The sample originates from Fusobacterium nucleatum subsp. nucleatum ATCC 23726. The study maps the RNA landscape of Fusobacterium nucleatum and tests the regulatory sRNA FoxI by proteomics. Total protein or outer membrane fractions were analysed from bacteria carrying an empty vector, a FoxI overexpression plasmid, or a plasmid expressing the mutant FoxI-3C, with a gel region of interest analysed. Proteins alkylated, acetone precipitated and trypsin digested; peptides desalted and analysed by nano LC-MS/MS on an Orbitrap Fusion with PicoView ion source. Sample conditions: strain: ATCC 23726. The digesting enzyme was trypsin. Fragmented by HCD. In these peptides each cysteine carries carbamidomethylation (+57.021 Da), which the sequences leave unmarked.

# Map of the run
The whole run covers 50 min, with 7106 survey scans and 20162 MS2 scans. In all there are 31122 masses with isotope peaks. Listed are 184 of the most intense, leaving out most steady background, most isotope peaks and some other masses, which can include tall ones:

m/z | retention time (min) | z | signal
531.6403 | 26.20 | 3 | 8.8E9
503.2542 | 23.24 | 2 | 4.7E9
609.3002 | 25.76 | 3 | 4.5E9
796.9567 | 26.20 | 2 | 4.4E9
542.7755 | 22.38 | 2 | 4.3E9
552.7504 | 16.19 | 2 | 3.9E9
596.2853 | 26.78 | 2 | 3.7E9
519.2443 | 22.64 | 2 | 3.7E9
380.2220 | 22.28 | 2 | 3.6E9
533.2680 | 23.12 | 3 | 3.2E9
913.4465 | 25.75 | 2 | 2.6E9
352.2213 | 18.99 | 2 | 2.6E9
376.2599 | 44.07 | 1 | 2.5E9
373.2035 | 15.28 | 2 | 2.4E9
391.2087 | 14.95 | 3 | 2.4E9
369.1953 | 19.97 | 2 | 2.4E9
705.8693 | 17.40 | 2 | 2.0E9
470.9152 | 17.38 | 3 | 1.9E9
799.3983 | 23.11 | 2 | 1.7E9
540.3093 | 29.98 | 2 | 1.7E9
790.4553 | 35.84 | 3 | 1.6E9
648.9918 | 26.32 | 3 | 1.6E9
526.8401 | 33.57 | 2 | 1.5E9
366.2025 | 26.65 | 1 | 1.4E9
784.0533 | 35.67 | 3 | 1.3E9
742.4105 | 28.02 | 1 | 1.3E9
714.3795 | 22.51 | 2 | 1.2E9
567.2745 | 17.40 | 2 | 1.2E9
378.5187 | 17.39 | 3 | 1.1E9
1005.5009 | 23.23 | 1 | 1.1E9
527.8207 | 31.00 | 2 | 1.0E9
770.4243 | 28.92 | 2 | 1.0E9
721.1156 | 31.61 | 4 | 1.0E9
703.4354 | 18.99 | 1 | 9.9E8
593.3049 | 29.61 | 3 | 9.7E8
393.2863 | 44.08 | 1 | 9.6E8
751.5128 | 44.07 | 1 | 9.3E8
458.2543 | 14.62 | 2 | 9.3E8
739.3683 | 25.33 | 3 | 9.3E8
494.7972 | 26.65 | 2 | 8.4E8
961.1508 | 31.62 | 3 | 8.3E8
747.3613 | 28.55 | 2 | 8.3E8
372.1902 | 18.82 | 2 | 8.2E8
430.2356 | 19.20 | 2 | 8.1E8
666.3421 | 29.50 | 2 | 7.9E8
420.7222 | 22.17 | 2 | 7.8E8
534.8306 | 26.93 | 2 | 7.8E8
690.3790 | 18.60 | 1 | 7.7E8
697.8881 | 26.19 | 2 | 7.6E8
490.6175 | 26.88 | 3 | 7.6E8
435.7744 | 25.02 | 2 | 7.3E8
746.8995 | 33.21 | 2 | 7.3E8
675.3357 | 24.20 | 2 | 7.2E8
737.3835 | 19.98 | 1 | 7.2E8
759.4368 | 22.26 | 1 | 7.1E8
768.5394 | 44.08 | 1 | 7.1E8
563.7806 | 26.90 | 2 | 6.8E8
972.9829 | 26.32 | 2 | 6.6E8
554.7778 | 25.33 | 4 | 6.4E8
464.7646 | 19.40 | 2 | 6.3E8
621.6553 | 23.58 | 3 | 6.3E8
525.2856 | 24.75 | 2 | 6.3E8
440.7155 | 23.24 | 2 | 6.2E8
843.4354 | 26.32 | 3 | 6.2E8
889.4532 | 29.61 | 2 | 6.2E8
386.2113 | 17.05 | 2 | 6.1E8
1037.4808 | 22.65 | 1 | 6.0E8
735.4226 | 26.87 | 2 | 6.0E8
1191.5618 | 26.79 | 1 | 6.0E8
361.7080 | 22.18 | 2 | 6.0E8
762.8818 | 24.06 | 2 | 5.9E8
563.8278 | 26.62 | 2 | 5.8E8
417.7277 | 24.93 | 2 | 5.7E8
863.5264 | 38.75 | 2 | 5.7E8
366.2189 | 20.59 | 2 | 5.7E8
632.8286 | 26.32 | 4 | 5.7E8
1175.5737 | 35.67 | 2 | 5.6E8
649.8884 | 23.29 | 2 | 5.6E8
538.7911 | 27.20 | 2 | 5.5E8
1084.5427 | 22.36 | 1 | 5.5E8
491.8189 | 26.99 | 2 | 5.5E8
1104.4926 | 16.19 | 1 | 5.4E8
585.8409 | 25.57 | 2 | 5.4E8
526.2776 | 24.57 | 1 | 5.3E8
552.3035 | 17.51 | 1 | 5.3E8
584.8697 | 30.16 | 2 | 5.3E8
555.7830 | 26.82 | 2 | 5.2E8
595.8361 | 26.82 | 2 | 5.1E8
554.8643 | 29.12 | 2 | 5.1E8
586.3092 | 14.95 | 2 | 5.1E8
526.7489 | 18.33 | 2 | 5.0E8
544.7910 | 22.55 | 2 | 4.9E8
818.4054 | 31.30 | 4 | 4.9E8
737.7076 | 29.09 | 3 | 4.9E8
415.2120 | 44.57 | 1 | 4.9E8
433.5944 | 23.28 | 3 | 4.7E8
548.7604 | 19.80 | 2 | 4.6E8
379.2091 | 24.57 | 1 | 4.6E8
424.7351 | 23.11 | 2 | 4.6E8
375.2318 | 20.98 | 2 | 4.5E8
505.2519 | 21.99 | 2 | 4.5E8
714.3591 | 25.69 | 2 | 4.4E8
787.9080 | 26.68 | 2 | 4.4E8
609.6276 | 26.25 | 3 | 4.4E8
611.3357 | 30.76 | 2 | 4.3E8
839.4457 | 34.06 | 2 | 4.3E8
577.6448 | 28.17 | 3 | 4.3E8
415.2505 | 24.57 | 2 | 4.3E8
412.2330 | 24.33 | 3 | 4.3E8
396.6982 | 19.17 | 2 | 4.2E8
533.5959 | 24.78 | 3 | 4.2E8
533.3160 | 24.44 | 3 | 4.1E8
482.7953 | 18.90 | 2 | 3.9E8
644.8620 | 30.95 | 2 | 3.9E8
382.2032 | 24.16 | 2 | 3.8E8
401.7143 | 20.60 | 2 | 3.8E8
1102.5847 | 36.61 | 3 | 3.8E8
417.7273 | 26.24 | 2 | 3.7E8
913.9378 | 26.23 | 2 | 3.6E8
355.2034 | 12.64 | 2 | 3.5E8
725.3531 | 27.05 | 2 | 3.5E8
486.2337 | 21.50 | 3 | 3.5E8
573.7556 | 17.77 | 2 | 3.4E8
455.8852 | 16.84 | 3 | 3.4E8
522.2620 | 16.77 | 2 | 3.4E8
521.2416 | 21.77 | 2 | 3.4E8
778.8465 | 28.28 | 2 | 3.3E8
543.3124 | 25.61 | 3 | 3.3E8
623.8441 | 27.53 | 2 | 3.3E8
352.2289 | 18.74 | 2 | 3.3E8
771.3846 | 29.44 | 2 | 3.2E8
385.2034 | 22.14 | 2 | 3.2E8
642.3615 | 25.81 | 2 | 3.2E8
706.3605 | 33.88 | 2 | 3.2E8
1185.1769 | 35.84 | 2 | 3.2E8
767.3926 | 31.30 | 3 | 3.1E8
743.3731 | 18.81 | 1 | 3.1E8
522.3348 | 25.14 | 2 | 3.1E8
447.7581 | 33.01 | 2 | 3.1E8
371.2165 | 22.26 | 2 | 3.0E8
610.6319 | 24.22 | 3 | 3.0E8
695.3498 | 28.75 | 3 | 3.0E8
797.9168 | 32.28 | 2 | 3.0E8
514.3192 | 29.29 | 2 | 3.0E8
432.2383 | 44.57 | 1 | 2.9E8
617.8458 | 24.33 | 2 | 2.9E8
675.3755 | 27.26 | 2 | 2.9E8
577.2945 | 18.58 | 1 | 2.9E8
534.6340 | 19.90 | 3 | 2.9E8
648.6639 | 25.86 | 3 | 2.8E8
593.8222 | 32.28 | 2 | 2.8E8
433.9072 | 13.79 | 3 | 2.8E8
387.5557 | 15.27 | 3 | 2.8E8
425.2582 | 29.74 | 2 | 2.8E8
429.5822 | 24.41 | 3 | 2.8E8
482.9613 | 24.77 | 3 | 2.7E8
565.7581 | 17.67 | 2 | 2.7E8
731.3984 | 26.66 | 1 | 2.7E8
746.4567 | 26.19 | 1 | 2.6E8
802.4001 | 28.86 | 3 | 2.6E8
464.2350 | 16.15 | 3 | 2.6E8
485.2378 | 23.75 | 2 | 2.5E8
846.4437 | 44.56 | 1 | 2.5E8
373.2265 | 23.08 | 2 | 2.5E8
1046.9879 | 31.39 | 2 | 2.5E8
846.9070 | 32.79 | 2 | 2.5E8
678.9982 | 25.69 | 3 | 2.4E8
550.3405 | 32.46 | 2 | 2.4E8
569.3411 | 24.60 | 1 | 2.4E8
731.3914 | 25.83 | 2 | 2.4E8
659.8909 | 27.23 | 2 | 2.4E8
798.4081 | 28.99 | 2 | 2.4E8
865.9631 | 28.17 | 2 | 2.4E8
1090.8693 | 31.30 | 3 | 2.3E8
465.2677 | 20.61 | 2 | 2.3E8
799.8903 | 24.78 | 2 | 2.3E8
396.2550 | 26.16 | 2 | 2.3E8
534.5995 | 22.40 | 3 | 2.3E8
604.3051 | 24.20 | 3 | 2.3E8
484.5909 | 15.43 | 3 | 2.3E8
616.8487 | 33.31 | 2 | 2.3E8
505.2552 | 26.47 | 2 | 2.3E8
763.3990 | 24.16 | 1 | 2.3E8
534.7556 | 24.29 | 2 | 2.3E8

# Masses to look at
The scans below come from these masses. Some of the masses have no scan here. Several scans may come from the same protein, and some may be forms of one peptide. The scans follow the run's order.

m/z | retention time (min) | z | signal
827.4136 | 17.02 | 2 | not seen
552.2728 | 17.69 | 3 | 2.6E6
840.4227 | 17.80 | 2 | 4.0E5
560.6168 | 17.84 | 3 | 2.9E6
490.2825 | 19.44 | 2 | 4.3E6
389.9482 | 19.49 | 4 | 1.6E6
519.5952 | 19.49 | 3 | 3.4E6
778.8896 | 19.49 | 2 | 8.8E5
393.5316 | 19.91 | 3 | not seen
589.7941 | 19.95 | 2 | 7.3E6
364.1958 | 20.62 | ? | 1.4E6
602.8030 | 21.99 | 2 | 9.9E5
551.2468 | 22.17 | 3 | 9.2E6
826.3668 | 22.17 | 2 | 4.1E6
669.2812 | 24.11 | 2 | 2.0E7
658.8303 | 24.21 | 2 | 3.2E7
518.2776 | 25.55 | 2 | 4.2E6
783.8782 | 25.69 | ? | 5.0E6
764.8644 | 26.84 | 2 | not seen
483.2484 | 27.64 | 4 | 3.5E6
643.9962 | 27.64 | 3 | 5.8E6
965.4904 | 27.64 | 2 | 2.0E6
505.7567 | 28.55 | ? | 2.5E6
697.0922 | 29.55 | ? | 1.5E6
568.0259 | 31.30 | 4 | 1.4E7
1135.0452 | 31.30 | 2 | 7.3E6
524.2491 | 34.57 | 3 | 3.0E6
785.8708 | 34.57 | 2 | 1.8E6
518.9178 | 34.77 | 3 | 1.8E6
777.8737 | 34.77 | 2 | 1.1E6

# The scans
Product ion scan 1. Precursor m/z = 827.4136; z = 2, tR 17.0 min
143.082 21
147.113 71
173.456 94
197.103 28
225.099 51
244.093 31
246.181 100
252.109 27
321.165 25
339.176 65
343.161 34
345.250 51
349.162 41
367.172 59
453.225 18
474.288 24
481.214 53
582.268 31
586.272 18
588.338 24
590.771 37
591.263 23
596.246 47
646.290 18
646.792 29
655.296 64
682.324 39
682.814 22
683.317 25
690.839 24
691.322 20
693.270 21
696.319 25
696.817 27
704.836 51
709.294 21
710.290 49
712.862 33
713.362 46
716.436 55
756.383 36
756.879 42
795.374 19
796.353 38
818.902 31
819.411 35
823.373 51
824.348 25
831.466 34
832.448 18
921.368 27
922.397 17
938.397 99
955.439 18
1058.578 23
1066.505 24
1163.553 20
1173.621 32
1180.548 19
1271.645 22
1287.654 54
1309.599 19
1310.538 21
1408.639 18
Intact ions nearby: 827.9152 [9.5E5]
Rank 1: AASHNDNLDKNEVVK
Estimated confidence: firm, 99%
From: ADP-L-glycero-D-manno-heptose-6-epimerase (hldD, Q8RIA5)
Matched peaks:
143.082: b2
147.113: y1
197.103: int. SH-28
225.099: int. SH
244.093: int. NE
246.181: y2
252.109: int. HN
339.176: a4
343.161: int. DNL
345.250: y3
349.162: b4-18
367.172: b4
453.225: a5
474.288: y4
481.214: b5
582.268: b11-17(2+)
588.338: y5
590.771: b11(2+)
596.246: b6
646.290: b12-18(2+)
646.792: b12-17(2+)
655.296: b12(2+)
693.270: b7-17
696.319: b13-17(2+)
696.817: b13-17(2+) isotope
704.836: b13(2+)
710.290: b7
712.862: y12(2+)
713.362: y12(2+) isotope
716.436: y6
756.383: y13(2+)
756.879: y13(2+) isotope
795.374: a8
818.902: prec-17(2+)
819.411: prec-17(2+) isotope
823.373: b8
831.466: y7
921.368: b9-17
938.397: b9
1058.578: y9
1066.505: b10
1173.621: y10
1180.548: b11
1287.654: y11
1309.599: b12
1408.639: b13

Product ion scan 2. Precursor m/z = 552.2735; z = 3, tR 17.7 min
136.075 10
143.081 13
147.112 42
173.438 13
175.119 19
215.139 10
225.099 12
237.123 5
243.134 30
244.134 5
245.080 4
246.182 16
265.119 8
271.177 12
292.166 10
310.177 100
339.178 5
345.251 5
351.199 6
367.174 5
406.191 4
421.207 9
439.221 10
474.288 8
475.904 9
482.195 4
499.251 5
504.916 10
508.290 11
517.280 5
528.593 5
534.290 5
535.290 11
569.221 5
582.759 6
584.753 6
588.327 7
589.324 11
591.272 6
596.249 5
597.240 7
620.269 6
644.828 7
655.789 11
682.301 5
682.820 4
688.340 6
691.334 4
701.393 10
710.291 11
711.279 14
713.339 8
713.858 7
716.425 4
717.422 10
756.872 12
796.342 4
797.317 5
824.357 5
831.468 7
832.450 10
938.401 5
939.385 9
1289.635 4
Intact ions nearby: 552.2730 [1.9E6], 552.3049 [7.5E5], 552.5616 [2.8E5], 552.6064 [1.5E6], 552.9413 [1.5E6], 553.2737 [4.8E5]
Relative to scan 1, this peptide measures about 0.99 Da heavier. Shared peaks include that scan's b6, y1, y2, y3, y4, y5, y6 and y7. Shifted by that mass, divided by the ion's charge: scan 1's b7 to 711.279, b8 to 824.357, b9 to 939.385, b11(2+) to 591.272, b12(2+) to 655.789.
Rank 1: AASHNDN(+0.98)LDKNEVVK
Estimated confidence: tentative, 55%
Also possible: AASHNDNLDKN(+0.98)EVVK - speculative, 30%; AASHN(+0.98)DNLDKNEVVK - speculative, 15%
From: ADP-L-glycero-D-manno-heptose-6-epimerase (hldD, Q8RIA5)
Matched peaks under the best match:
143.081: b2
147.112: y1
246.182: y2
339.178: a4
345.251: y3
367.174: b4
474.288: y4
475.904: y12(3+)
504.916: y13(3+)
528.593: y14(3+)
582.759: b11-17(2+)
588.327: y5
591.272: b11(2+)
596.249: b6
644.828: y11(2+)
655.789: b12(2+)
711.279: b7
713.339: y12(2+)
716.425: y6
756.872: y13(2+)
824.357: b8
831.468: y7
939.385: b9

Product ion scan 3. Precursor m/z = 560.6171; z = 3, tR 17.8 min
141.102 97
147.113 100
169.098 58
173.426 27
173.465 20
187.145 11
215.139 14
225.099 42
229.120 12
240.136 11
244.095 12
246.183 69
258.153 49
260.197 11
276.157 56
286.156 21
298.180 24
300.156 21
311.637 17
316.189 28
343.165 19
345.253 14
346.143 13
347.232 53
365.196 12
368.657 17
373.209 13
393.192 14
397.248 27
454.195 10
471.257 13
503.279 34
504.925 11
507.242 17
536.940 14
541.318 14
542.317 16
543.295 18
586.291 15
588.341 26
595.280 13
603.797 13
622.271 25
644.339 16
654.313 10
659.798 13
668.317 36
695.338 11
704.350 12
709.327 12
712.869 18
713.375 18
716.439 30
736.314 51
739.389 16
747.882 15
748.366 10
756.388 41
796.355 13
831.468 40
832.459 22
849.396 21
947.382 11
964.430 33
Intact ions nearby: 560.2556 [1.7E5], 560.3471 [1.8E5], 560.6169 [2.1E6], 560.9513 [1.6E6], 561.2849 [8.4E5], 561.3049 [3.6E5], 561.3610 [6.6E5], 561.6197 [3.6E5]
Against scan 1, this peptide measures about 26.02 Da heavier. The peaks in common include scan 1's y1, y2, y3, y5, y6, y7, y12(2+) and y13(2+). Shifted by that mass: scan 1's b2 to 169.098, b4 to 393.192, b5 to 507.242, b6 to 622.271, b7 to 736.314.
Rank 1: (+26.02)-AASHNDNLDKNEVVK
Estimated confidence: fair, 80%
From: ADP-L-glycero-D-manno-heptose-6-epimerase (hldD, Q8RIA5), if the peptide is right
Matched peaks:
141.102: a2
147.113: y1
169.098: b2
225.099: int. SH
229.120: int. LD
244.095: int. NE
246.183: y2
286.156: y5-17(2+)
311.637: b6(2+)
343.165: int. DNL
345.253: y3
365.196: a4
368.657: b7(2+)
393.192: b4
507.242: b5
588.341: y5
595.280: b11-17(2+)
603.797: b11(2+)
622.271: b6
644.339: y11(2+)
659.798: b12-17(2+)
668.317: b12(2+)
704.350: y12-17(2+)
709.327: b13-17(2+)
712.869: y12(2+)
713.375: y12(2+) isotope
716.439: y6
736.314: b7
747.882: y13-17(2+)
756.388: y13(2+)
831.468: y7
849.396: b8
947.382: b9-17
964.430: b9

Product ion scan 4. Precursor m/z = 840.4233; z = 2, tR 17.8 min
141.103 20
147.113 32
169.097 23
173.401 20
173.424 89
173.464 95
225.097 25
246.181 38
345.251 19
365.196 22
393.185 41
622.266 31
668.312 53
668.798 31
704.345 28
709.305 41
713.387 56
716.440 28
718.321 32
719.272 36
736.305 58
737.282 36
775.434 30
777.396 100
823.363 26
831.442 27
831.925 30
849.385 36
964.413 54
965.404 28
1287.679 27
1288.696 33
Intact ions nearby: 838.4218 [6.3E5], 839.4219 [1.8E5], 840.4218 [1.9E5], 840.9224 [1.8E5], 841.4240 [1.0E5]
Compared with scan 1, the neutral mass is about 26.02 Da heavier. Recurring here: scan 1's y1, y2, y3, y6 and y11. Moved by the same mass: that scan's b2 to 169.097, b4 to 393.185, b6 to 622.266, b7 to 736.305, b8 to 849.385.
Rank 1: (+26.02)-AASHNDNLDKNEVVK
Estimated confidence: good, 85%
From: ADP-L-glycero-D-manno-heptose-6-epimerase (hldD, Q8RIA5)
Matched peaks:
141.103: a2
147.113: y1
169.097: b2
225.097: int. SH
246.181: y2
345.251: y3
365.196: a4
393.185: b4
622.266: b6
668.312: b12(2+)
704.345: y12-17(2+)
716.440: y6
719.272: b7-17
736.305: b7
831.442: y7
849.385: b8
964.413: b9
1287.679: y11

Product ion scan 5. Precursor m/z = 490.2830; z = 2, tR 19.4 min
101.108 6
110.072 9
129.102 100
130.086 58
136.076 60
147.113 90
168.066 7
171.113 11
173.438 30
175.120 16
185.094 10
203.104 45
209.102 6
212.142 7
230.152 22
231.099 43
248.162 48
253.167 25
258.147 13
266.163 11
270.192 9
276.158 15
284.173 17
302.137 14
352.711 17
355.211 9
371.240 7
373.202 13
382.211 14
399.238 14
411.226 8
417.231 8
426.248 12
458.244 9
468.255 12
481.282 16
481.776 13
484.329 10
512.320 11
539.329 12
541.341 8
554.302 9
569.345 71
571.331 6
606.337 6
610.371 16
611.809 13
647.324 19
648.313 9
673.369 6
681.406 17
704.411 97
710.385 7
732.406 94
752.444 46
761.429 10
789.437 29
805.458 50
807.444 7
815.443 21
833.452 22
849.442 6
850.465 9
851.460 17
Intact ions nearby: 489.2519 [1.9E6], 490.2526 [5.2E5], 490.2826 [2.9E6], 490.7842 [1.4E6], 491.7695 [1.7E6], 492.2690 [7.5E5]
Rank 1: LREIGYTK
Estimated confidence: firm, 99%
From: ADP-L-glycero-D-manno-heptose-6-epimerase (hldD, Q8RIA5)
Matched peaks:
101.108: imm(K)
129.102: y1-18
130.086: y1-17
136.076: imm(Y)
147.113: y1
171.113: int. IG
230.152: y2-18
248.162: y2
253.167: b2-17
270.192: b2
371.240: a3
382.211: b3-17
399.238: b3
411.226: y3
417.231: b7(2+)
481.282: prec-18(2+)
481.776: prec-17(2+)
484.329: a4
512.320: b4
569.345: b5
704.411: a6
710.385: y6
732.406: b6
805.458: a7
815.443: b7-18
833.452: b7
849.442: y7-17

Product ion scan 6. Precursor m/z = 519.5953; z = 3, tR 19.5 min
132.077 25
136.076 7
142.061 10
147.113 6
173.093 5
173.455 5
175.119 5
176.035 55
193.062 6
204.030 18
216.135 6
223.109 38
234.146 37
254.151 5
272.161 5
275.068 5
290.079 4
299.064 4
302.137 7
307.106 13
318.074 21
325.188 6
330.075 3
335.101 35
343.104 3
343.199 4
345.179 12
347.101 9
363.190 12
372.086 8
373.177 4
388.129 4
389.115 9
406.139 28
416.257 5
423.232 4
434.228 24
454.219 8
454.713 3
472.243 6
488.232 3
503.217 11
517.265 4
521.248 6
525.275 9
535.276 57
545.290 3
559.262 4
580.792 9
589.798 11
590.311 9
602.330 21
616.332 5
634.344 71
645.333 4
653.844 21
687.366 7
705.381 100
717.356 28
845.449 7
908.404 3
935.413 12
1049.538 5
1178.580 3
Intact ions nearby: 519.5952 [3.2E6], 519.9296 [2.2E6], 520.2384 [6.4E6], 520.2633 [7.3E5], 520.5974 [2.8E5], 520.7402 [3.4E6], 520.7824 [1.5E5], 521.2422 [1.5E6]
Rank 1: SYKEGFKDGEQLR
Estimated confidence: firm, 99%
From: ADP-L-glycero-D-manno-heptose-6-epimerase (hldD, Q8RIA5)
Matched peaks:
136.076: imm(Y)
175.119: y1
223.109: a2
416.257: y3
423.232: y7(2+)
525.275: y9(2+)
580.792: y10-18(2+)
589.798: y10(2+)
602.330: y5
645.333: y11-17(2+)
653.844: y11(2+)
717.356: y6
845.449: y7
1049.538: y9
1178.580: y10

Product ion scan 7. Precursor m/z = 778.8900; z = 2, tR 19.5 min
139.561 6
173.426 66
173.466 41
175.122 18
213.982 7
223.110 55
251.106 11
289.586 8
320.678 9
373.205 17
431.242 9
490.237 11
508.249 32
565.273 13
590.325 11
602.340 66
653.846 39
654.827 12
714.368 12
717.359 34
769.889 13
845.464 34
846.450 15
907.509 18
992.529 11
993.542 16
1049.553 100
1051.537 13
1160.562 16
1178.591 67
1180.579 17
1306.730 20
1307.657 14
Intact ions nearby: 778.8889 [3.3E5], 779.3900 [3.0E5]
Same neutral mass as scan 6, at another charge and at about the same time. The peaks in common include scan 6's y1, y5, y6, y7, y9, y10 and y11(2+).
Rank 1: SYKEGFKDGEQLR
Estimated confidence: firm, 99%
From: ADP-L-glycero-D-manno-heptose-6-epimerase (hldD, Q8RIA5)
Matched peaks:
175.122: y1
223.110: a2
251.106: b2
490.237: b4-18
508.249: b4
565.273: b5
602.340: y5
653.846: y11(2+)
717.359: y6
769.889: prec-18(2+)
845.464: y7
992.529: y8
1049.553: y9
1178.591: y10

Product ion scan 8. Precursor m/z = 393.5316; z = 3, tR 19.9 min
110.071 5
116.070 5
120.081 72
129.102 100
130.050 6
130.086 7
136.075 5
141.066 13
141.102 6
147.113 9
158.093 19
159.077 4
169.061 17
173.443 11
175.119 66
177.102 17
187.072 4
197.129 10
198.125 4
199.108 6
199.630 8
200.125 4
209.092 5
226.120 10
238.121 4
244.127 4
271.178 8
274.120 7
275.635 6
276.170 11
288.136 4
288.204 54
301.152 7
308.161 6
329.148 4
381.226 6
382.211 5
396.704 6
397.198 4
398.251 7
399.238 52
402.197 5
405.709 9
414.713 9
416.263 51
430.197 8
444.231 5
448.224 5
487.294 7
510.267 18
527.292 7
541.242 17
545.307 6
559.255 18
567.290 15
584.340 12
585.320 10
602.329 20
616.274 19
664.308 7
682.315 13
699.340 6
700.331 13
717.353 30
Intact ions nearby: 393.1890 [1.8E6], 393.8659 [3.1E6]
Relative to scan 6, this peptide measures about 378.19 Da lighter. Recurring here: scan 6's y1, y3, y5 and y6.
Rank 1: EGFKDGEQLR
Estimated confidence: firm, 99%
From: ADP-L-glycero-D-manno-heptose-6-epimerase (hldD, Q8RIA5)
Matched peaks:
120.081: imm(F)
158.093: y1-17
159.077: a2
169.061: b2-18
175.119: y1
187.072: b2
200.125: y3-17(2+)
271.178: y2-17
276.170: int. FK
288.204: y2
301.152: int. KDG
398.251: y3-18
399.238: y3-17
414.713: y7-17(2+)
416.263: y3
430.197: int. KDGE
444.231: b4-18
448.224: int. GFKD
527.292: y4-18
545.307: y4
559.255: b5-18
602.329: y5
616.274: b6-18
699.340: y6-18
700.331: y6-17
717.353: y6

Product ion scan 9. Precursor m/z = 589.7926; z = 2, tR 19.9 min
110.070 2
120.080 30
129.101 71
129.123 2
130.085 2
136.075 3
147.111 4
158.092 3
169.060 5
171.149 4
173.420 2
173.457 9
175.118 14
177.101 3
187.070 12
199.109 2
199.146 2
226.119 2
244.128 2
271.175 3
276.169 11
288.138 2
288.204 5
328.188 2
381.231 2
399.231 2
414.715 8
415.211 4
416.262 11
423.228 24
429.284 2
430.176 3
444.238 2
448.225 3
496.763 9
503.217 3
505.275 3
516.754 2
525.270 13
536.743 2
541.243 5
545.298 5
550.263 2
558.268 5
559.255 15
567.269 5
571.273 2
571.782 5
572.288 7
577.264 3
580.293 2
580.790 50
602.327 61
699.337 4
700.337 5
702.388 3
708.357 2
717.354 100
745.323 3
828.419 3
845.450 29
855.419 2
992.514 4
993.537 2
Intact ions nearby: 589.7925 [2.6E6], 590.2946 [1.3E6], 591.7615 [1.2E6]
Same neutral mass as scan 8, in a different charge state and at about the same time. Shared peaks include that scan's b2, y1, y2, y3, y4, y5 and y6.
Rank 1: EGFKDGEQLR
Estimated confidence: firm, 99%
From: ADP-L-glycero-D-manno-heptose-6-epimerase (hldD, Q8RIA5)
Matched peaks:
120.080: imm(F)
158.092: y1-17
169.060: b2-18
175.118: y1
187.070: b2
244.128: int. KD
271.175: y2-17
276.169: int. FK
288.204: y2
399.231: y3-17
414.715: y7-17(2+)
416.262: y3
423.228: y7(2+)
496.763: y8(2+)
516.754: y9-17(2+)
525.270: y9(2+)
545.298: y4
559.255: b5-18
577.264: b5
580.790: prec-18(2+)
602.327: y5
699.337: y6-18
700.337: y6-17
717.354: y6
745.323: b7-18
828.419: y7-17
845.450: y7
992.514: y8

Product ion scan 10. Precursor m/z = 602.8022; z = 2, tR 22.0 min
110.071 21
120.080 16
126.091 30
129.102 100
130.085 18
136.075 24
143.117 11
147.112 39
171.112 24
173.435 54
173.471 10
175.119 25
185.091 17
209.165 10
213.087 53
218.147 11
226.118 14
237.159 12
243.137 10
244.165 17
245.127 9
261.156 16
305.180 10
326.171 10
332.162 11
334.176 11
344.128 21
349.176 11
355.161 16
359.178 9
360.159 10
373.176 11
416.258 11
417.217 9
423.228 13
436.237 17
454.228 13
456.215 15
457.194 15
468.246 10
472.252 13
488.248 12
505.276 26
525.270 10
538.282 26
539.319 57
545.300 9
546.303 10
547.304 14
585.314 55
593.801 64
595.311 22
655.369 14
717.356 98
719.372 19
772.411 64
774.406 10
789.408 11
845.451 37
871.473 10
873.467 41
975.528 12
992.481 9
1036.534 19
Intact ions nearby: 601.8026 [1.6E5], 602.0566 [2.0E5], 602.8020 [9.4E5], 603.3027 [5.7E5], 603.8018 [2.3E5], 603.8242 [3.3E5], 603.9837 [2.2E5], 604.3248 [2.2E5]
Against scan 8, the neutral mass is about 26.02 Da heavier. The peaks in common include that scan's y1, y3, y4 and y6. Shifted by that mass: that scan's b2 to 213.087.
Rank 1: (+26.02)-EGFKDGEQLR
Estimated confidence: good, 85%
From: ADP-L-glycero-D-manno-heptose-6-epimerase (hldD, Q8RIA5)
Matched peaks:
120.080: imm(F)
175.119: y1
185.091: a2
213.087: b2
332.162: a3
359.178: y6(2+)
360.159: b3
416.258: y3
423.228: y7(2+)
488.248: b4
525.270: y9(2+)
545.300: y4
593.801: prec-18(2+)
717.356: y6
845.451: y7

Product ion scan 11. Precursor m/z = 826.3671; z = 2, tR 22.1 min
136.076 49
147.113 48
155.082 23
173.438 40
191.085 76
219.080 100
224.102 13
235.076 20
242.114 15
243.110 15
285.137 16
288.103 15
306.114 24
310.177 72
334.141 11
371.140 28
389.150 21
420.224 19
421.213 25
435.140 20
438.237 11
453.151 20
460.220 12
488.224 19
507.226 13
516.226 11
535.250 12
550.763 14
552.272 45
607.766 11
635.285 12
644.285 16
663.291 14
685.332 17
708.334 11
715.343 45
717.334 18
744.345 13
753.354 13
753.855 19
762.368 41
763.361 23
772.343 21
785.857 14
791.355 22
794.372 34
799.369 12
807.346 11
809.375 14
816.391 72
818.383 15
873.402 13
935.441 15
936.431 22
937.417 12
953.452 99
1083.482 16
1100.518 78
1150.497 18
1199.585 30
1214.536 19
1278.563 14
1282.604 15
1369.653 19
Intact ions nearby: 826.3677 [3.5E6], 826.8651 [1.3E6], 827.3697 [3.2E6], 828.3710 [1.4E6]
Rank 1: M(+15.99)ASM(+15.99)VFHTYNQYK
Estimated confidence: firm, 99%
From: ADP-L-glycero-D-manno-heptose-6-epimerase (hldD, Q8RIA5)
Matched peaks:
136.076: imm(Y)
147.113: y1
155.082: b2-64
191.085: a2
219.080: b2
235.076: int. SM(+15.99)
242.114: b3-64
243.110: int. NQ
285.137: int. FH
288.103: b3-18
306.114: b3
310.177: y2
389.150: b4-64
420.224: y3-18
421.213: y3-17
435.140: b4-18
438.237: y3
453.151: b4
535.250: y4-17
550.763: y8(2+)
552.272: y4
635.285: b6-64
685.332: y11-64(2+)
708.334: y11-18(2+)
715.343: y5
717.334: y11(2+)
744.345: y12-17(2+)
772.343: b7-64
794.372: prec-64(2+)
799.369: y6-17
816.391: y6
935.441: y7-18
936.431: y7-17
953.452: y7
1083.482: y8-17
1100.518: y8
1150.497: b10-64
1199.585: y9
1278.563: b11-64
1369.653: y11-64

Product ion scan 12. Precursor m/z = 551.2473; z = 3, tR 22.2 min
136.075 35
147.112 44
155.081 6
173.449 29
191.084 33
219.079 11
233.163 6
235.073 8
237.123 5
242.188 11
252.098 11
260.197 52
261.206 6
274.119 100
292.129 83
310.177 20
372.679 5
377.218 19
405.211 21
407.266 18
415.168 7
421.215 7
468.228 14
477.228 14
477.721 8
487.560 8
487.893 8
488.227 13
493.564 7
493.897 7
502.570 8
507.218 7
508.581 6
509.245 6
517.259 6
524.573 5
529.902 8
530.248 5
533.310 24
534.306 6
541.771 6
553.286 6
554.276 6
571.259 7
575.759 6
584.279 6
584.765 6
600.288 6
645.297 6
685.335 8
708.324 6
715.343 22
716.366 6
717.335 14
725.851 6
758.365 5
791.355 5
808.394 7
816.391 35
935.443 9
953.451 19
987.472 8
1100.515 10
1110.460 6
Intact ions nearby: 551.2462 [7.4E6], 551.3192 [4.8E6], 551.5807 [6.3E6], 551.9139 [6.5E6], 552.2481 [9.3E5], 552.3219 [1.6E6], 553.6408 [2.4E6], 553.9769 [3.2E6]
Same neutral mass as scan 11, at another charge and at about the same time. Shared peaks include scan 11's b2, y1, y2, y5, y6, y7, y8 and y11(2+).
Rank 1: M(+15.99)ASM(+15.99)VFHTYNQYK
Estimated confidence: firm, 99%
From: ADP-L-glycero-D-manno-heptose-6-epimerase (hldD, Q8RIA5)
Matched peaks:
136.075: imm(Y)
147.112: y1
155.081: b2-64
191.084: a2
219.079: b2
310.177: y2
421.215: y3-17
468.228: y7-18(2+)
477.228: y7(2+)
507.218: int. TYNQ
600.288: y9(2+)
685.335: y11-64(2+)
708.324: y11-18(2+)
715.343: y5
717.335: y11(2+)
816.391: y6
935.443: y7-18
953.451: y7
1100.515: y8

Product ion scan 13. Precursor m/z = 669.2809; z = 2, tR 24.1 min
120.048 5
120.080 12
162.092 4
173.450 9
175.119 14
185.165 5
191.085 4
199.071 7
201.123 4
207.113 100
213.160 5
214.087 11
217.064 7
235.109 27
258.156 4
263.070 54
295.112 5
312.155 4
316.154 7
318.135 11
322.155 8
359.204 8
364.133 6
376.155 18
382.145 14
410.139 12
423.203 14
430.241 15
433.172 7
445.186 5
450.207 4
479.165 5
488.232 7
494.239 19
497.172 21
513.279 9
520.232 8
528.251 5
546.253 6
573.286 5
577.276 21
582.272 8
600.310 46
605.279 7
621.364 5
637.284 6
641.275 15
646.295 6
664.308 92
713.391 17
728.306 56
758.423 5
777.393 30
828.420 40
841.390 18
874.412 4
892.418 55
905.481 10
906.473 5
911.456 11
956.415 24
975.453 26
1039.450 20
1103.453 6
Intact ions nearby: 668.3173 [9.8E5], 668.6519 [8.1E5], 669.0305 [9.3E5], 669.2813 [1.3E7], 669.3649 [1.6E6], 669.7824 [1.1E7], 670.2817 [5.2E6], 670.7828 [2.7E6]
Rank 1: SFM(+15.99)DLSMATM(+31.99)R
Estimated confidence: tentative, 50%
Also possible: SFM(+15.99)DLSM(+31.99)ATMR - speculative, 35%
From: ADP-L-glycero-D-manno-heptose-6-epimerase (hldD, Q8RIA5)
Matched peaks under the best match:
120.080: imm(F)
175.119: y1
207.113: a2
235.109: b2
364.133: b3-18
376.155: int. M(+15.99)DL
382.145: b3
410.139: int. FM(+15.99)D
433.172: b4-64
497.172: b4
546.253: b5-64
637.284: prec-64(2+)
641.275: y5
728.306: y6
841.390: y7
956.415: y8
1039.450: y9-64
1103.453: y9

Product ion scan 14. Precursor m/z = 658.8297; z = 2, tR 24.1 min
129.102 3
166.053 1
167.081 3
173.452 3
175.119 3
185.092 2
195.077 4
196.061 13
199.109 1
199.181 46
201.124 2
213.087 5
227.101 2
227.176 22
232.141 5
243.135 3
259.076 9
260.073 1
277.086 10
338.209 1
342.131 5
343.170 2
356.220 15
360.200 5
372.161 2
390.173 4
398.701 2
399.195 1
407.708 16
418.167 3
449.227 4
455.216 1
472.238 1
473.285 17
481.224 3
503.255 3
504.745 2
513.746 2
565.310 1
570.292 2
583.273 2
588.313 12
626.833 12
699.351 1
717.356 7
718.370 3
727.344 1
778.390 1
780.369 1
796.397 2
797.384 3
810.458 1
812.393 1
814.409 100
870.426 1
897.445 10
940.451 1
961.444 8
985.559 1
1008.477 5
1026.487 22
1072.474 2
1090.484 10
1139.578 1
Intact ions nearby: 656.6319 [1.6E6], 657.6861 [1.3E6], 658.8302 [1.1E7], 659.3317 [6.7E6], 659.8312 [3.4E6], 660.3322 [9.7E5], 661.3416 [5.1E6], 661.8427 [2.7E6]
Rank 1: LIEM(+15.99)PEDLQGR
Estimated confidence: firm, 99%
From: ADP-L-glycero-D-manno-heptose-6-epimerase (hldD, Q8RIA5)
Matched peaks:
175.119: y1
199.109: int. PE-28
199.181: a2
227.101: int. PE
227.176: b2
232.141: y2
243.135: int. IE
259.076: int. EM(+15.99)-18
277.086: int. EM(+15.99)
338.209: b3-18
342.131: int. PED
343.170: y3-17
356.220: b3
360.200: y3
372.161: int. IEM(+15.99)-18
390.173: int. IEM(+15.99)
398.701: y7-18(2+)
399.195: y7-17(2+)
407.708: y7(2+)
449.227: y8-64(2+)
455.216: int. PEDL
473.285: y4
481.224: y8(2+)
503.255: b4
583.273: int. PEDLQ
588.313: y5
626.833: prec-64(2+)
699.351: y6-18
717.356: y6
796.397: y7-18
797.384: y7-17
814.409: y7
897.445: y8-64
961.444: y8
1026.487: y9-64
1072.474: y9-18
1090.484: y9
1139.578: y10-64

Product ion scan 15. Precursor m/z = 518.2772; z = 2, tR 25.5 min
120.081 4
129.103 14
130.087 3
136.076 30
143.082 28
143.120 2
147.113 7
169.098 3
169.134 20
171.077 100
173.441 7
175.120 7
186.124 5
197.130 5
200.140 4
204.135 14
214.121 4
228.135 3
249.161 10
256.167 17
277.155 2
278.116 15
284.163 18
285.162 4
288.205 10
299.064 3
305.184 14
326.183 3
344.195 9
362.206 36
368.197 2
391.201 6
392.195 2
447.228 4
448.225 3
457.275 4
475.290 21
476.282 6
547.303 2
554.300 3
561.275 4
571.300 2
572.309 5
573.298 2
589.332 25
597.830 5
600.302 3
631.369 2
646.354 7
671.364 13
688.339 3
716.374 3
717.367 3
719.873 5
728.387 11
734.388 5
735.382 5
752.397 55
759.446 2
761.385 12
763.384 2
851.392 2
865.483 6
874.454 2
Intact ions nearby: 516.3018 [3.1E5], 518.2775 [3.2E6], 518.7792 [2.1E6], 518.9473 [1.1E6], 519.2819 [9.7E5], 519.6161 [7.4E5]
Rank 1: (+26.02)-SGIYNIGTGK
Estimated confidence: good, 85%
From: ADP-L-glycero-D-manno-heptose-6-epimerase (hldD, Q8RIA5)
Matched peaks:
129.103: y1-18
130.087: y1-17
136.076: imm(Y)
143.082: a2
147.113: y1
171.077: b2
186.124: y2-18
200.140: int. NI-28
204.135: y2
228.135: int. NI
249.161: int. IY-28
256.167: a3
277.155: int. IY
278.116: int. YN
284.163: b3
305.184: y3
344.195: y4-18
362.206: y4
391.201: int. IYN
447.228: b4
457.275: y5-18
475.290: y5
561.275: b5
572.309: y6-17
589.332: y6
734.388: y7-18
752.397: y7
865.483: y8

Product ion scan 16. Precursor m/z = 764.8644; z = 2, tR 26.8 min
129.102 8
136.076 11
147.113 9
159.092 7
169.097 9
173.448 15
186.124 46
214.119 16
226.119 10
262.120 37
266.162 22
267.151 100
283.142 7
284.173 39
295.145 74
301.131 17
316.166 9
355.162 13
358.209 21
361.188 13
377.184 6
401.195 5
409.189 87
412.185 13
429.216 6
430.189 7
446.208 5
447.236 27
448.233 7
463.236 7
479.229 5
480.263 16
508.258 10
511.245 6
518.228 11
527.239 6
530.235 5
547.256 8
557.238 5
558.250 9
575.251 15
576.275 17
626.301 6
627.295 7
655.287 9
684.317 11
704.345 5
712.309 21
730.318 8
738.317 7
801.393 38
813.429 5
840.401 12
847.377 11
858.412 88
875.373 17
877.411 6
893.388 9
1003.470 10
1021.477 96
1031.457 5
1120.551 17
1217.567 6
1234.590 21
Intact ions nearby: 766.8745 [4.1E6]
Rank 1: FFNVYGPQEYHK
Estimated confidence: firm, 99%
From: ADP-L-glycero-D-manno-heptose-6-epimerase (hldD, Q8RIA5)
Matched peaks:
129.102: y1-18
136.076: imm(Y)
147.113: y1
186.124: int. NV-28
214.119: int. NV
226.119: int. PQ
262.120: int. FN
266.162: y2-18
267.151: a2
283.142: int. GPQ
284.173: y2
295.145: b2
301.131: int. YH
355.162: int. PQE
361.188: int. FNV
377.184: int. NVY
401.195: y6(2+)
409.189: b3
412.185: int. GPQE
446.208: int. YGPQ
447.236: y3
480.263: a4
508.258: b4
511.245: y8(2+)
518.228: int. PQEY
576.275: y4
655.287: int. PQEYH
704.345: y5
801.393: y6
840.401: y7-18
858.412: y7
1003.470: y8-18
1021.477: y8
1120.551: y9
1217.567: y10-17
1234.590: y10

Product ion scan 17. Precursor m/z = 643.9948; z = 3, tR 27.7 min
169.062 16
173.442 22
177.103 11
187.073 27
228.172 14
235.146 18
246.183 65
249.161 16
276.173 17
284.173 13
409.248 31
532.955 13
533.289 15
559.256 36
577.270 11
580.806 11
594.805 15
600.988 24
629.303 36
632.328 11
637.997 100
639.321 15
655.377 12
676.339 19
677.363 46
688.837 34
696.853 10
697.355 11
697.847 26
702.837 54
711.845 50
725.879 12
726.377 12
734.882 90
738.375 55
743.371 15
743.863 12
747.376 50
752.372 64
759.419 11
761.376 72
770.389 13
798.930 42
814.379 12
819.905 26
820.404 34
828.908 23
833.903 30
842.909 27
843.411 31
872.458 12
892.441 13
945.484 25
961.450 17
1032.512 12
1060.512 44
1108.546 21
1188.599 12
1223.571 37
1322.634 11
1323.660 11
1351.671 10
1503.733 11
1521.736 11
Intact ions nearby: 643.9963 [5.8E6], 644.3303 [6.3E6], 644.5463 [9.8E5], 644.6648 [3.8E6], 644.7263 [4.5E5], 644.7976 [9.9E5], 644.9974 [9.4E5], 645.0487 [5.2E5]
Against scan 9, this peptide measures about 751.39 Da heavier. Shared peaks include scan 9's b2 and b5. Moved by the same mass, divided by the ion's charge: scan 9's y7(2+) to 798.930 (y13(2+) here), y8(2+) to 872.458 (y14(2+) here).
Rank 1: EGFKDGEQLRDFVYVK
Estimated confidence: firm, 99%
From: ADP-L-glycero-D-manno-heptose-6-epimerase (hldD, Q8RIA5)
Matched peaks:
169.062: b2-18
187.073: b2
228.172: y2-18
246.183: y2
276.173: int. FK
409.248: y3
532.955: y13(3+)
533.289: y13(3+) isotope
559.256: b5-18
577.270: b5
600.988: y15(3+)
629.303: b11-18(2+)
637.997: prec-18(3+)
655.377: y5
677.363: y11(2+)
702.837: b12-18(2+)
711.845: b12(2+)
725.879: y12-18(2+)
726.377: y12-17(2+)
734.882: y12(2+)
752.372: b13-18(2+)
761.376: b13(2+)
798.930: y13(2+)
833.903: b14-18(2+)
842.909: b14(2+)
843.411: b14(2+) isotope
872.458: y14(2+)
892.441: b15(2+)
1503.733: b13-18
1521.736: b13

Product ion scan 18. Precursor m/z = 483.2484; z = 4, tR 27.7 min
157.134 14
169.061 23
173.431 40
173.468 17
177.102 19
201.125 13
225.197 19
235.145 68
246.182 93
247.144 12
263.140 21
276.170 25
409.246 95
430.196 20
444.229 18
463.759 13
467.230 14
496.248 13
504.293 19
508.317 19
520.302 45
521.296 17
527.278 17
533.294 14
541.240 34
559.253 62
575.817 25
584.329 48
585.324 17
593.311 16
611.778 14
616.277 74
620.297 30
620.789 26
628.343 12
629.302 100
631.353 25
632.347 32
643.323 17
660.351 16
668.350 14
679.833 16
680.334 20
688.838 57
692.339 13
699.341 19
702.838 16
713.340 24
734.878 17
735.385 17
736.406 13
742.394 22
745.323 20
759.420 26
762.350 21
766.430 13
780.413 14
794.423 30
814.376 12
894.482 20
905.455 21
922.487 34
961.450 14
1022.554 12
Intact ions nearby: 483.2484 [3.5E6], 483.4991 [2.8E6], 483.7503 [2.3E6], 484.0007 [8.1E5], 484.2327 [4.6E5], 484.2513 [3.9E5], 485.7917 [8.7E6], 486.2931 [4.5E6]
Same neutral mass as scan 17, in a different charge state and at about the same time. Shared peaks include that scan's y2, y3 and y12(2+).
Rank 1: EGFKDGEQLRDFVYVK
Estimated confidence: good, 90%
From: ADP-L-glycero-D-manno-heptose-6-epimerase (hldD, Q8RIA5)
Matched peaks:
169.061: b2-18
235.145: int. VY-28
246.182: y2
247.144: int. FV
263.140: int. VY
276.170: int. FK
409.246: y3
430.196: int. KDGE
444.229: b4-18
463.759: y7(2+)
508.317: y4
520.302: y8(2+)
559.253: b5-18
575.817: y9-17(2+)
584.329: y9(2+)
616.277: b6-18
629.302: b11-18(2+)
668.350: y11-18(2+)
702.838: b12-18(2+)
734.878: y12(2+)
735.385: y12(2+) isotope
745.323: b7-18

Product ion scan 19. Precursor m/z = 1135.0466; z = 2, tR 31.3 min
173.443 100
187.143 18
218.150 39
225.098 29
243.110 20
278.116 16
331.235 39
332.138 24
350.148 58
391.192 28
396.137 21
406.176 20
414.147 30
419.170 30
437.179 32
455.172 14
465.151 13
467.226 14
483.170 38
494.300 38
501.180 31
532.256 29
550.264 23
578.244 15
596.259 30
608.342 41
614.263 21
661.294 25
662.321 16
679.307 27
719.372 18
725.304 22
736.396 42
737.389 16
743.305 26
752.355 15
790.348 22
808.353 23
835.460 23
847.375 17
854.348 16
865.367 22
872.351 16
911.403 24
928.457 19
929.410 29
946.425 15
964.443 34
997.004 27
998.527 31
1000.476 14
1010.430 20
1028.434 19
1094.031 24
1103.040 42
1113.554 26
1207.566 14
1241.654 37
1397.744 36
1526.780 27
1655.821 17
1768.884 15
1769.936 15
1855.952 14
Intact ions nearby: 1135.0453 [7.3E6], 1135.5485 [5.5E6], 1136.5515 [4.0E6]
Rank 1: EM(+15.99)HSLEEGVKDYVQNYLAK
Estimated confidence: firm, 99%
From: ADP-L-glycero-D-manno-heptose-6-epimerase (hldD, Q8RIA5)
Matched peaks:
218.150: y2
225.098: int. HS
243.110: int. QN
278.116: int. NY
331.235: y3
350.148: b3-64
396.137: b3-18
406.176: int. QNY
414.147: b3
437.179: b4-64
467.226: int. HSLE
483.170: b4-18
494.300: y4
501.180: b4
550.264: b5-64
596.259: b5-18
608.342: y5
614.263: b5
679.307: b6-64
719.372: y6-17
725.304: b6-18
736.396: y6
743.305: b6
808.353: b7-64
835.460: y7
854.348: b7-18
865.367: b8-64
872.351: b7
928.457: y16(2+)
964.443: b9-64
997.004: y17(2+)
998.527: y8
1010.430: b9-18
1028.434: b9
1103.040: prec-64(2+)
1113.554: y9
1207.566: b11-64
1241.654: y10
1397.744: y12
1526.780: y13
1655.821: y14
1768.884: y15
1855.952: y16

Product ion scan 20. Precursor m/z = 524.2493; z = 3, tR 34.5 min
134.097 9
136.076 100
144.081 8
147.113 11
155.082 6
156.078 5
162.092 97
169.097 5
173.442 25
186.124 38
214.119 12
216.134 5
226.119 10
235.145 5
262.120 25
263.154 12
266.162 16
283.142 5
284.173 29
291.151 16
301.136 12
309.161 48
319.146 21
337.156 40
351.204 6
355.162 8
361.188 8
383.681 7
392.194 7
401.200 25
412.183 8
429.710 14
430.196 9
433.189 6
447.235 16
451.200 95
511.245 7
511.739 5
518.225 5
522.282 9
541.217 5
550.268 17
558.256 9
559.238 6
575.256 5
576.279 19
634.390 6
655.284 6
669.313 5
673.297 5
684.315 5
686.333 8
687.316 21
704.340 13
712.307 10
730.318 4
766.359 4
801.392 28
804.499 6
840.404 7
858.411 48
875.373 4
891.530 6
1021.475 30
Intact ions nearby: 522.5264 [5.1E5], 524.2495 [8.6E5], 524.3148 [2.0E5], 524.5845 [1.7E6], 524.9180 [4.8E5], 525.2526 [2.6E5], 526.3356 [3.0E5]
Against scan 16, the neutral mass is about 42.01 Da heavier. Shared peaks include scan 16's y3, y4, y5, y6, y6(2+), y7, y8 and y8(2+). Shifted by that mass: that scan's b2 to 337.156, b3 to 451.200, b4 to 550.268.
Rank 1: (+42.01)-FFNVYGPQEYHK
Estimated confidence: good, 90%
From: ADP-L-glycero-D-manno-heptose-6-epimerase (hldD, Q8RIA5)
Matched peaks:
136.076: imm(Y)
147.113: y1
155.082: int. GP
162.092: a1
186.124: int. NV-28
214.119: int. NV
226.119: int. PQ
262.120: int. FN
266.162: y2-18
283.142: int. GPQ
284.173: y2
309.161: a2
319.146: b2-18
337.156: b2
355.162: int. PQE
361.188: int. FNV
392.194: y6-18(2+)
401.200: y6(2+)
412.183: int. GPQE
429.710: y7(2+)
433.189: b3-18
447.235: y3
451.200: b3
511.245: y8(2+)
518.225: int. PQEY
550.268: b4
576.279: y4
655.284: int. PQEYH
686.333: y5-18
687.316: y5-17
704.340: y5
801.392: y6
840.404: y7-18
858.411: y7
1021.475: y8

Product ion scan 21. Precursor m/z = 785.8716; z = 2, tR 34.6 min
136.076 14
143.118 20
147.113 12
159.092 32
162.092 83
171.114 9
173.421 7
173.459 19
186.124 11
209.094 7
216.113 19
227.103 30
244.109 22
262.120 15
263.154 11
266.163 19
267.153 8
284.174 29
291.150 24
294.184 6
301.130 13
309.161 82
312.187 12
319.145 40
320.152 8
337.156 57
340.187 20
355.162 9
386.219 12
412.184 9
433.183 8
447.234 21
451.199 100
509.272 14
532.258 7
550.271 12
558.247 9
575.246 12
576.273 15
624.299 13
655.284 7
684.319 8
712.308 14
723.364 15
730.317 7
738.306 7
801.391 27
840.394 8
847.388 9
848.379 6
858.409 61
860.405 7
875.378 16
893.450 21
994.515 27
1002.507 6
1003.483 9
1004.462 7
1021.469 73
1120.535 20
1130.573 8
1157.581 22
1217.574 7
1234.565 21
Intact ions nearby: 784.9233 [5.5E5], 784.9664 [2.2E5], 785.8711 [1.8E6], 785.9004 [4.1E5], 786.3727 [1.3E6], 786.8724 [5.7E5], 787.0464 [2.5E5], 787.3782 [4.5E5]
The same neutral mass as scan 20, at another charge and at about the same time. The peaks in common include that scan's b4, y1, y2, y3, y4, y6, y7 and y8.
Rank 1: (+42.01)-FFNVYGPQEYHK
Estimated confidence: fair, 80%
From: ADP-L-glycero-D-manno-heptose-6-epimerase (hldD, Q8RIA5), if the peptide is right
Matched peaks:
136.076: imm(Y)
147.113: y1
162.092: a1
262.120: int. FN
266.163: y2-18
284.174: y2
301.130: int. YH
309.161: a2
319.145: b2-18
337.156: b2
355.162: int. PQE
412.184: int. GPQE
433.183: b3-18
447.234: y3
451.199: b3
532.258: b4-18
550.271: b4
576.273: y4
655.284: int. PQEYH
801.391: y6
840.394: y7-18
858.409: y7
1004.462: y8-17
1021.469: y8
1120.535: y9
1217.574: y10-17
1234.565: y10

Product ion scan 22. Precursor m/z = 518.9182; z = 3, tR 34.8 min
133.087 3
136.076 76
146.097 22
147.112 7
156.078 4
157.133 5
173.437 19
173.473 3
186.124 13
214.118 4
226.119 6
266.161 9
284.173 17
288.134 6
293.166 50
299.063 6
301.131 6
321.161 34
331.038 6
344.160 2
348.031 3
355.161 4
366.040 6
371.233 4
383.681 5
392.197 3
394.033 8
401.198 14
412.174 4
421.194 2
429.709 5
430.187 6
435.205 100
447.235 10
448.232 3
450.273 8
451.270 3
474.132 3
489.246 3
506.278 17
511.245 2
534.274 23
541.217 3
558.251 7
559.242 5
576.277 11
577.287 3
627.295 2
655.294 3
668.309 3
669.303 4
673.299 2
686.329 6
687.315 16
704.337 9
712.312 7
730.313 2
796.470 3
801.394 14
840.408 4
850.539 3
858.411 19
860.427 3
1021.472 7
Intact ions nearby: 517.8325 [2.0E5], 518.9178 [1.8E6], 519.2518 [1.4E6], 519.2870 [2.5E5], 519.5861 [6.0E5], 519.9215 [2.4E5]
Compared with scan 16, the neutral mass is about 26.02 Da heavier. Recurring here: that scan's y3, y4, y5, y6, y6(2+), y7, y8 and y8(2+). Shifted by that mass: that scan's b2 to 321.161, b3 to 435.205, b4 to 534.274.
Rank 1: (+26.02)-FFNVYGPQEYHK
Estimated confidence: good, 90%
From: ADP-L-glycero-D-manno-heptose-6-epimerase (hldD, Q8RIA5)
Matched peaks:
136.076: imm(Y)
146.097: a1
147.112: y1
186.124: int. NV-28
214.118: int. NV
226.119: int. PQ
266.161: y2-18
284.173: y2
293.166: a2
301.131: int. YH
321.161: b2
344.160: y5-17(2+)
355.161: int. PQE
392.197: y6-18(2+)
401.198: y6(2+)
421.194: y7-17(2+)
429.709: y7(2+)
435.205: b3
447.235: y3
506.278: a4
511.245: y8(2+)
534.274: b4
559.242: y4-17
576.277: y4
686.329: y5-18
687.315: y5-17
704.337: y5
801.394: y6
840.408: y7-18
858.411: y7
1021.472: y8

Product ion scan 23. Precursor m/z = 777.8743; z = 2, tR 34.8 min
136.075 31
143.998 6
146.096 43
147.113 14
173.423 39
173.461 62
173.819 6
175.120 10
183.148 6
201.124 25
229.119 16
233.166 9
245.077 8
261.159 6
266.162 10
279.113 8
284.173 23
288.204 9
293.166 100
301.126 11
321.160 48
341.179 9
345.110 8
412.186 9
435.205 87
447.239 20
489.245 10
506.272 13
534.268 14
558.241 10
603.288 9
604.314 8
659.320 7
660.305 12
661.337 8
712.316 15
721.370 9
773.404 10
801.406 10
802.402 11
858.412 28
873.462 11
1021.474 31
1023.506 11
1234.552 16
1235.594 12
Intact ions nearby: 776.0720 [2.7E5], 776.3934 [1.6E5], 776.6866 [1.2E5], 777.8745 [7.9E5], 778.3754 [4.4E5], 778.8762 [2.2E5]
Same neutral mass as scan 22, in a different charge state and at about the same time. The peaks in common include that scan's b2, b3, b4, y1, y2, y3, y7 and y8.
Rank 1: (+26.02)-FFNVYGPQEYHK
Estimated confidence: good, 85%
From: ADP-L-glycero-D-manno-heptose-6-epimerase (hldD, Q8RIA5)
Matched peaks:
136.075: imm(Y)
146.096: a1
147.113: y1
266.162: y2-18
284.173: y2
293.166: a2
321.160: b2
412.186: int. GPQE
435.205: b3
447.239: y3
534.268: b4
858.412: y7
1021.474: y8

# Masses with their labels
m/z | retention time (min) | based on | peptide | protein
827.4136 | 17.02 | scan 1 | AASHNDNLDKNEVVK | hldD
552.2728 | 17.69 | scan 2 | AASHNDN(+0.98)LDKNEVVK (site uncertain) | hldD
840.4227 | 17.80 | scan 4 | (+26.02)-AASHNDNLDKNEVVK | hldD
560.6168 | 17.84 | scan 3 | (+26.02)-AASHNDNLDKNEVVK (uncertain) | hldD, if the peptide is right
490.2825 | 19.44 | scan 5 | LREIGYTK | hldD
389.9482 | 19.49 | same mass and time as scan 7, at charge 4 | SYKEGFKDGEQLR | hldD
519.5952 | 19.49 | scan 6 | SYKEGFKDGEQLR | hldD
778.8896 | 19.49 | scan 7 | SYKEGFKDGEQLR | hldD
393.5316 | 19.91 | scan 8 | EGFKDGEQLR | hldD
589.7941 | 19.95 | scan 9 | EGFKDGEQLR | hldD
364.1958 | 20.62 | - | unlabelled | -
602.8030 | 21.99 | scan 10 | (+26.02)-EGFKDGEQLR | hldD
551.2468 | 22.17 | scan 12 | M(+15.99)ASM(+15.99)VFHTYNQYK | hldD
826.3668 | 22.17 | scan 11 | M(+15.99)ASM(+15.99)VFHTYNQYK | hldD
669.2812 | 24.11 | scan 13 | SFM(+15.99)DLSMATM(+31.99)R (site uncertain) | hldD
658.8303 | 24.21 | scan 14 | LIEM(+15.99)PEDLQGR | hldD
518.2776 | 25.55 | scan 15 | (+26.02)-SGIYNIGTGK | hldD
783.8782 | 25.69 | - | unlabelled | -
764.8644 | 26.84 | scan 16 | FFNVYGPQEYHK | hldD
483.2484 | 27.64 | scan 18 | EGFKDGEQLRDFVYVK | hldD
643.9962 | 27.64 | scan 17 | EGFKDGEQLRDFVYVK | hldD
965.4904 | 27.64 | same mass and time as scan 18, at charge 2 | EGFKDGEQLRDFVYVK | hldD
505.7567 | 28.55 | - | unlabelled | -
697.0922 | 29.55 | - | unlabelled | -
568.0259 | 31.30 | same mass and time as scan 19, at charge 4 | EM(+15.99)HSLEEGVKDYVQNYLAK | hldD
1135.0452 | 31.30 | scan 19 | EM(+15.99)HSLEEGVKDYVQNYLAK | hldD
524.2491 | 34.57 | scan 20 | (+42.01)-FFNVYGPQEYHK | hldD
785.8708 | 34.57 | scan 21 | (+42.01)-FFNVYGPQEYHK (uncertain) | hldD, if the peptide is right
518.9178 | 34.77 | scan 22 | (+26.02)-FFNVYGPQEYHK | hldD
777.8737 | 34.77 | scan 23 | (+26.02)-FFNVYGPQEYHK | hldD

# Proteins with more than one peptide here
- Scans 1, 2, 4, 5, 6, 7, 8, 9, 10, 11, 12, 13, 14, 15, 16, 17, 18, 19, 20, 22 and 23: 11 peptides of ADP-L-glycero-D-manno-heptose-6-epimerase (hldD, Q8RIA5). These scans cover residues 171-182, 185-197, 207-225, 241-250, 253-289 and 301-327 of its 332 residues. Scans 3 and 21 may belong here too.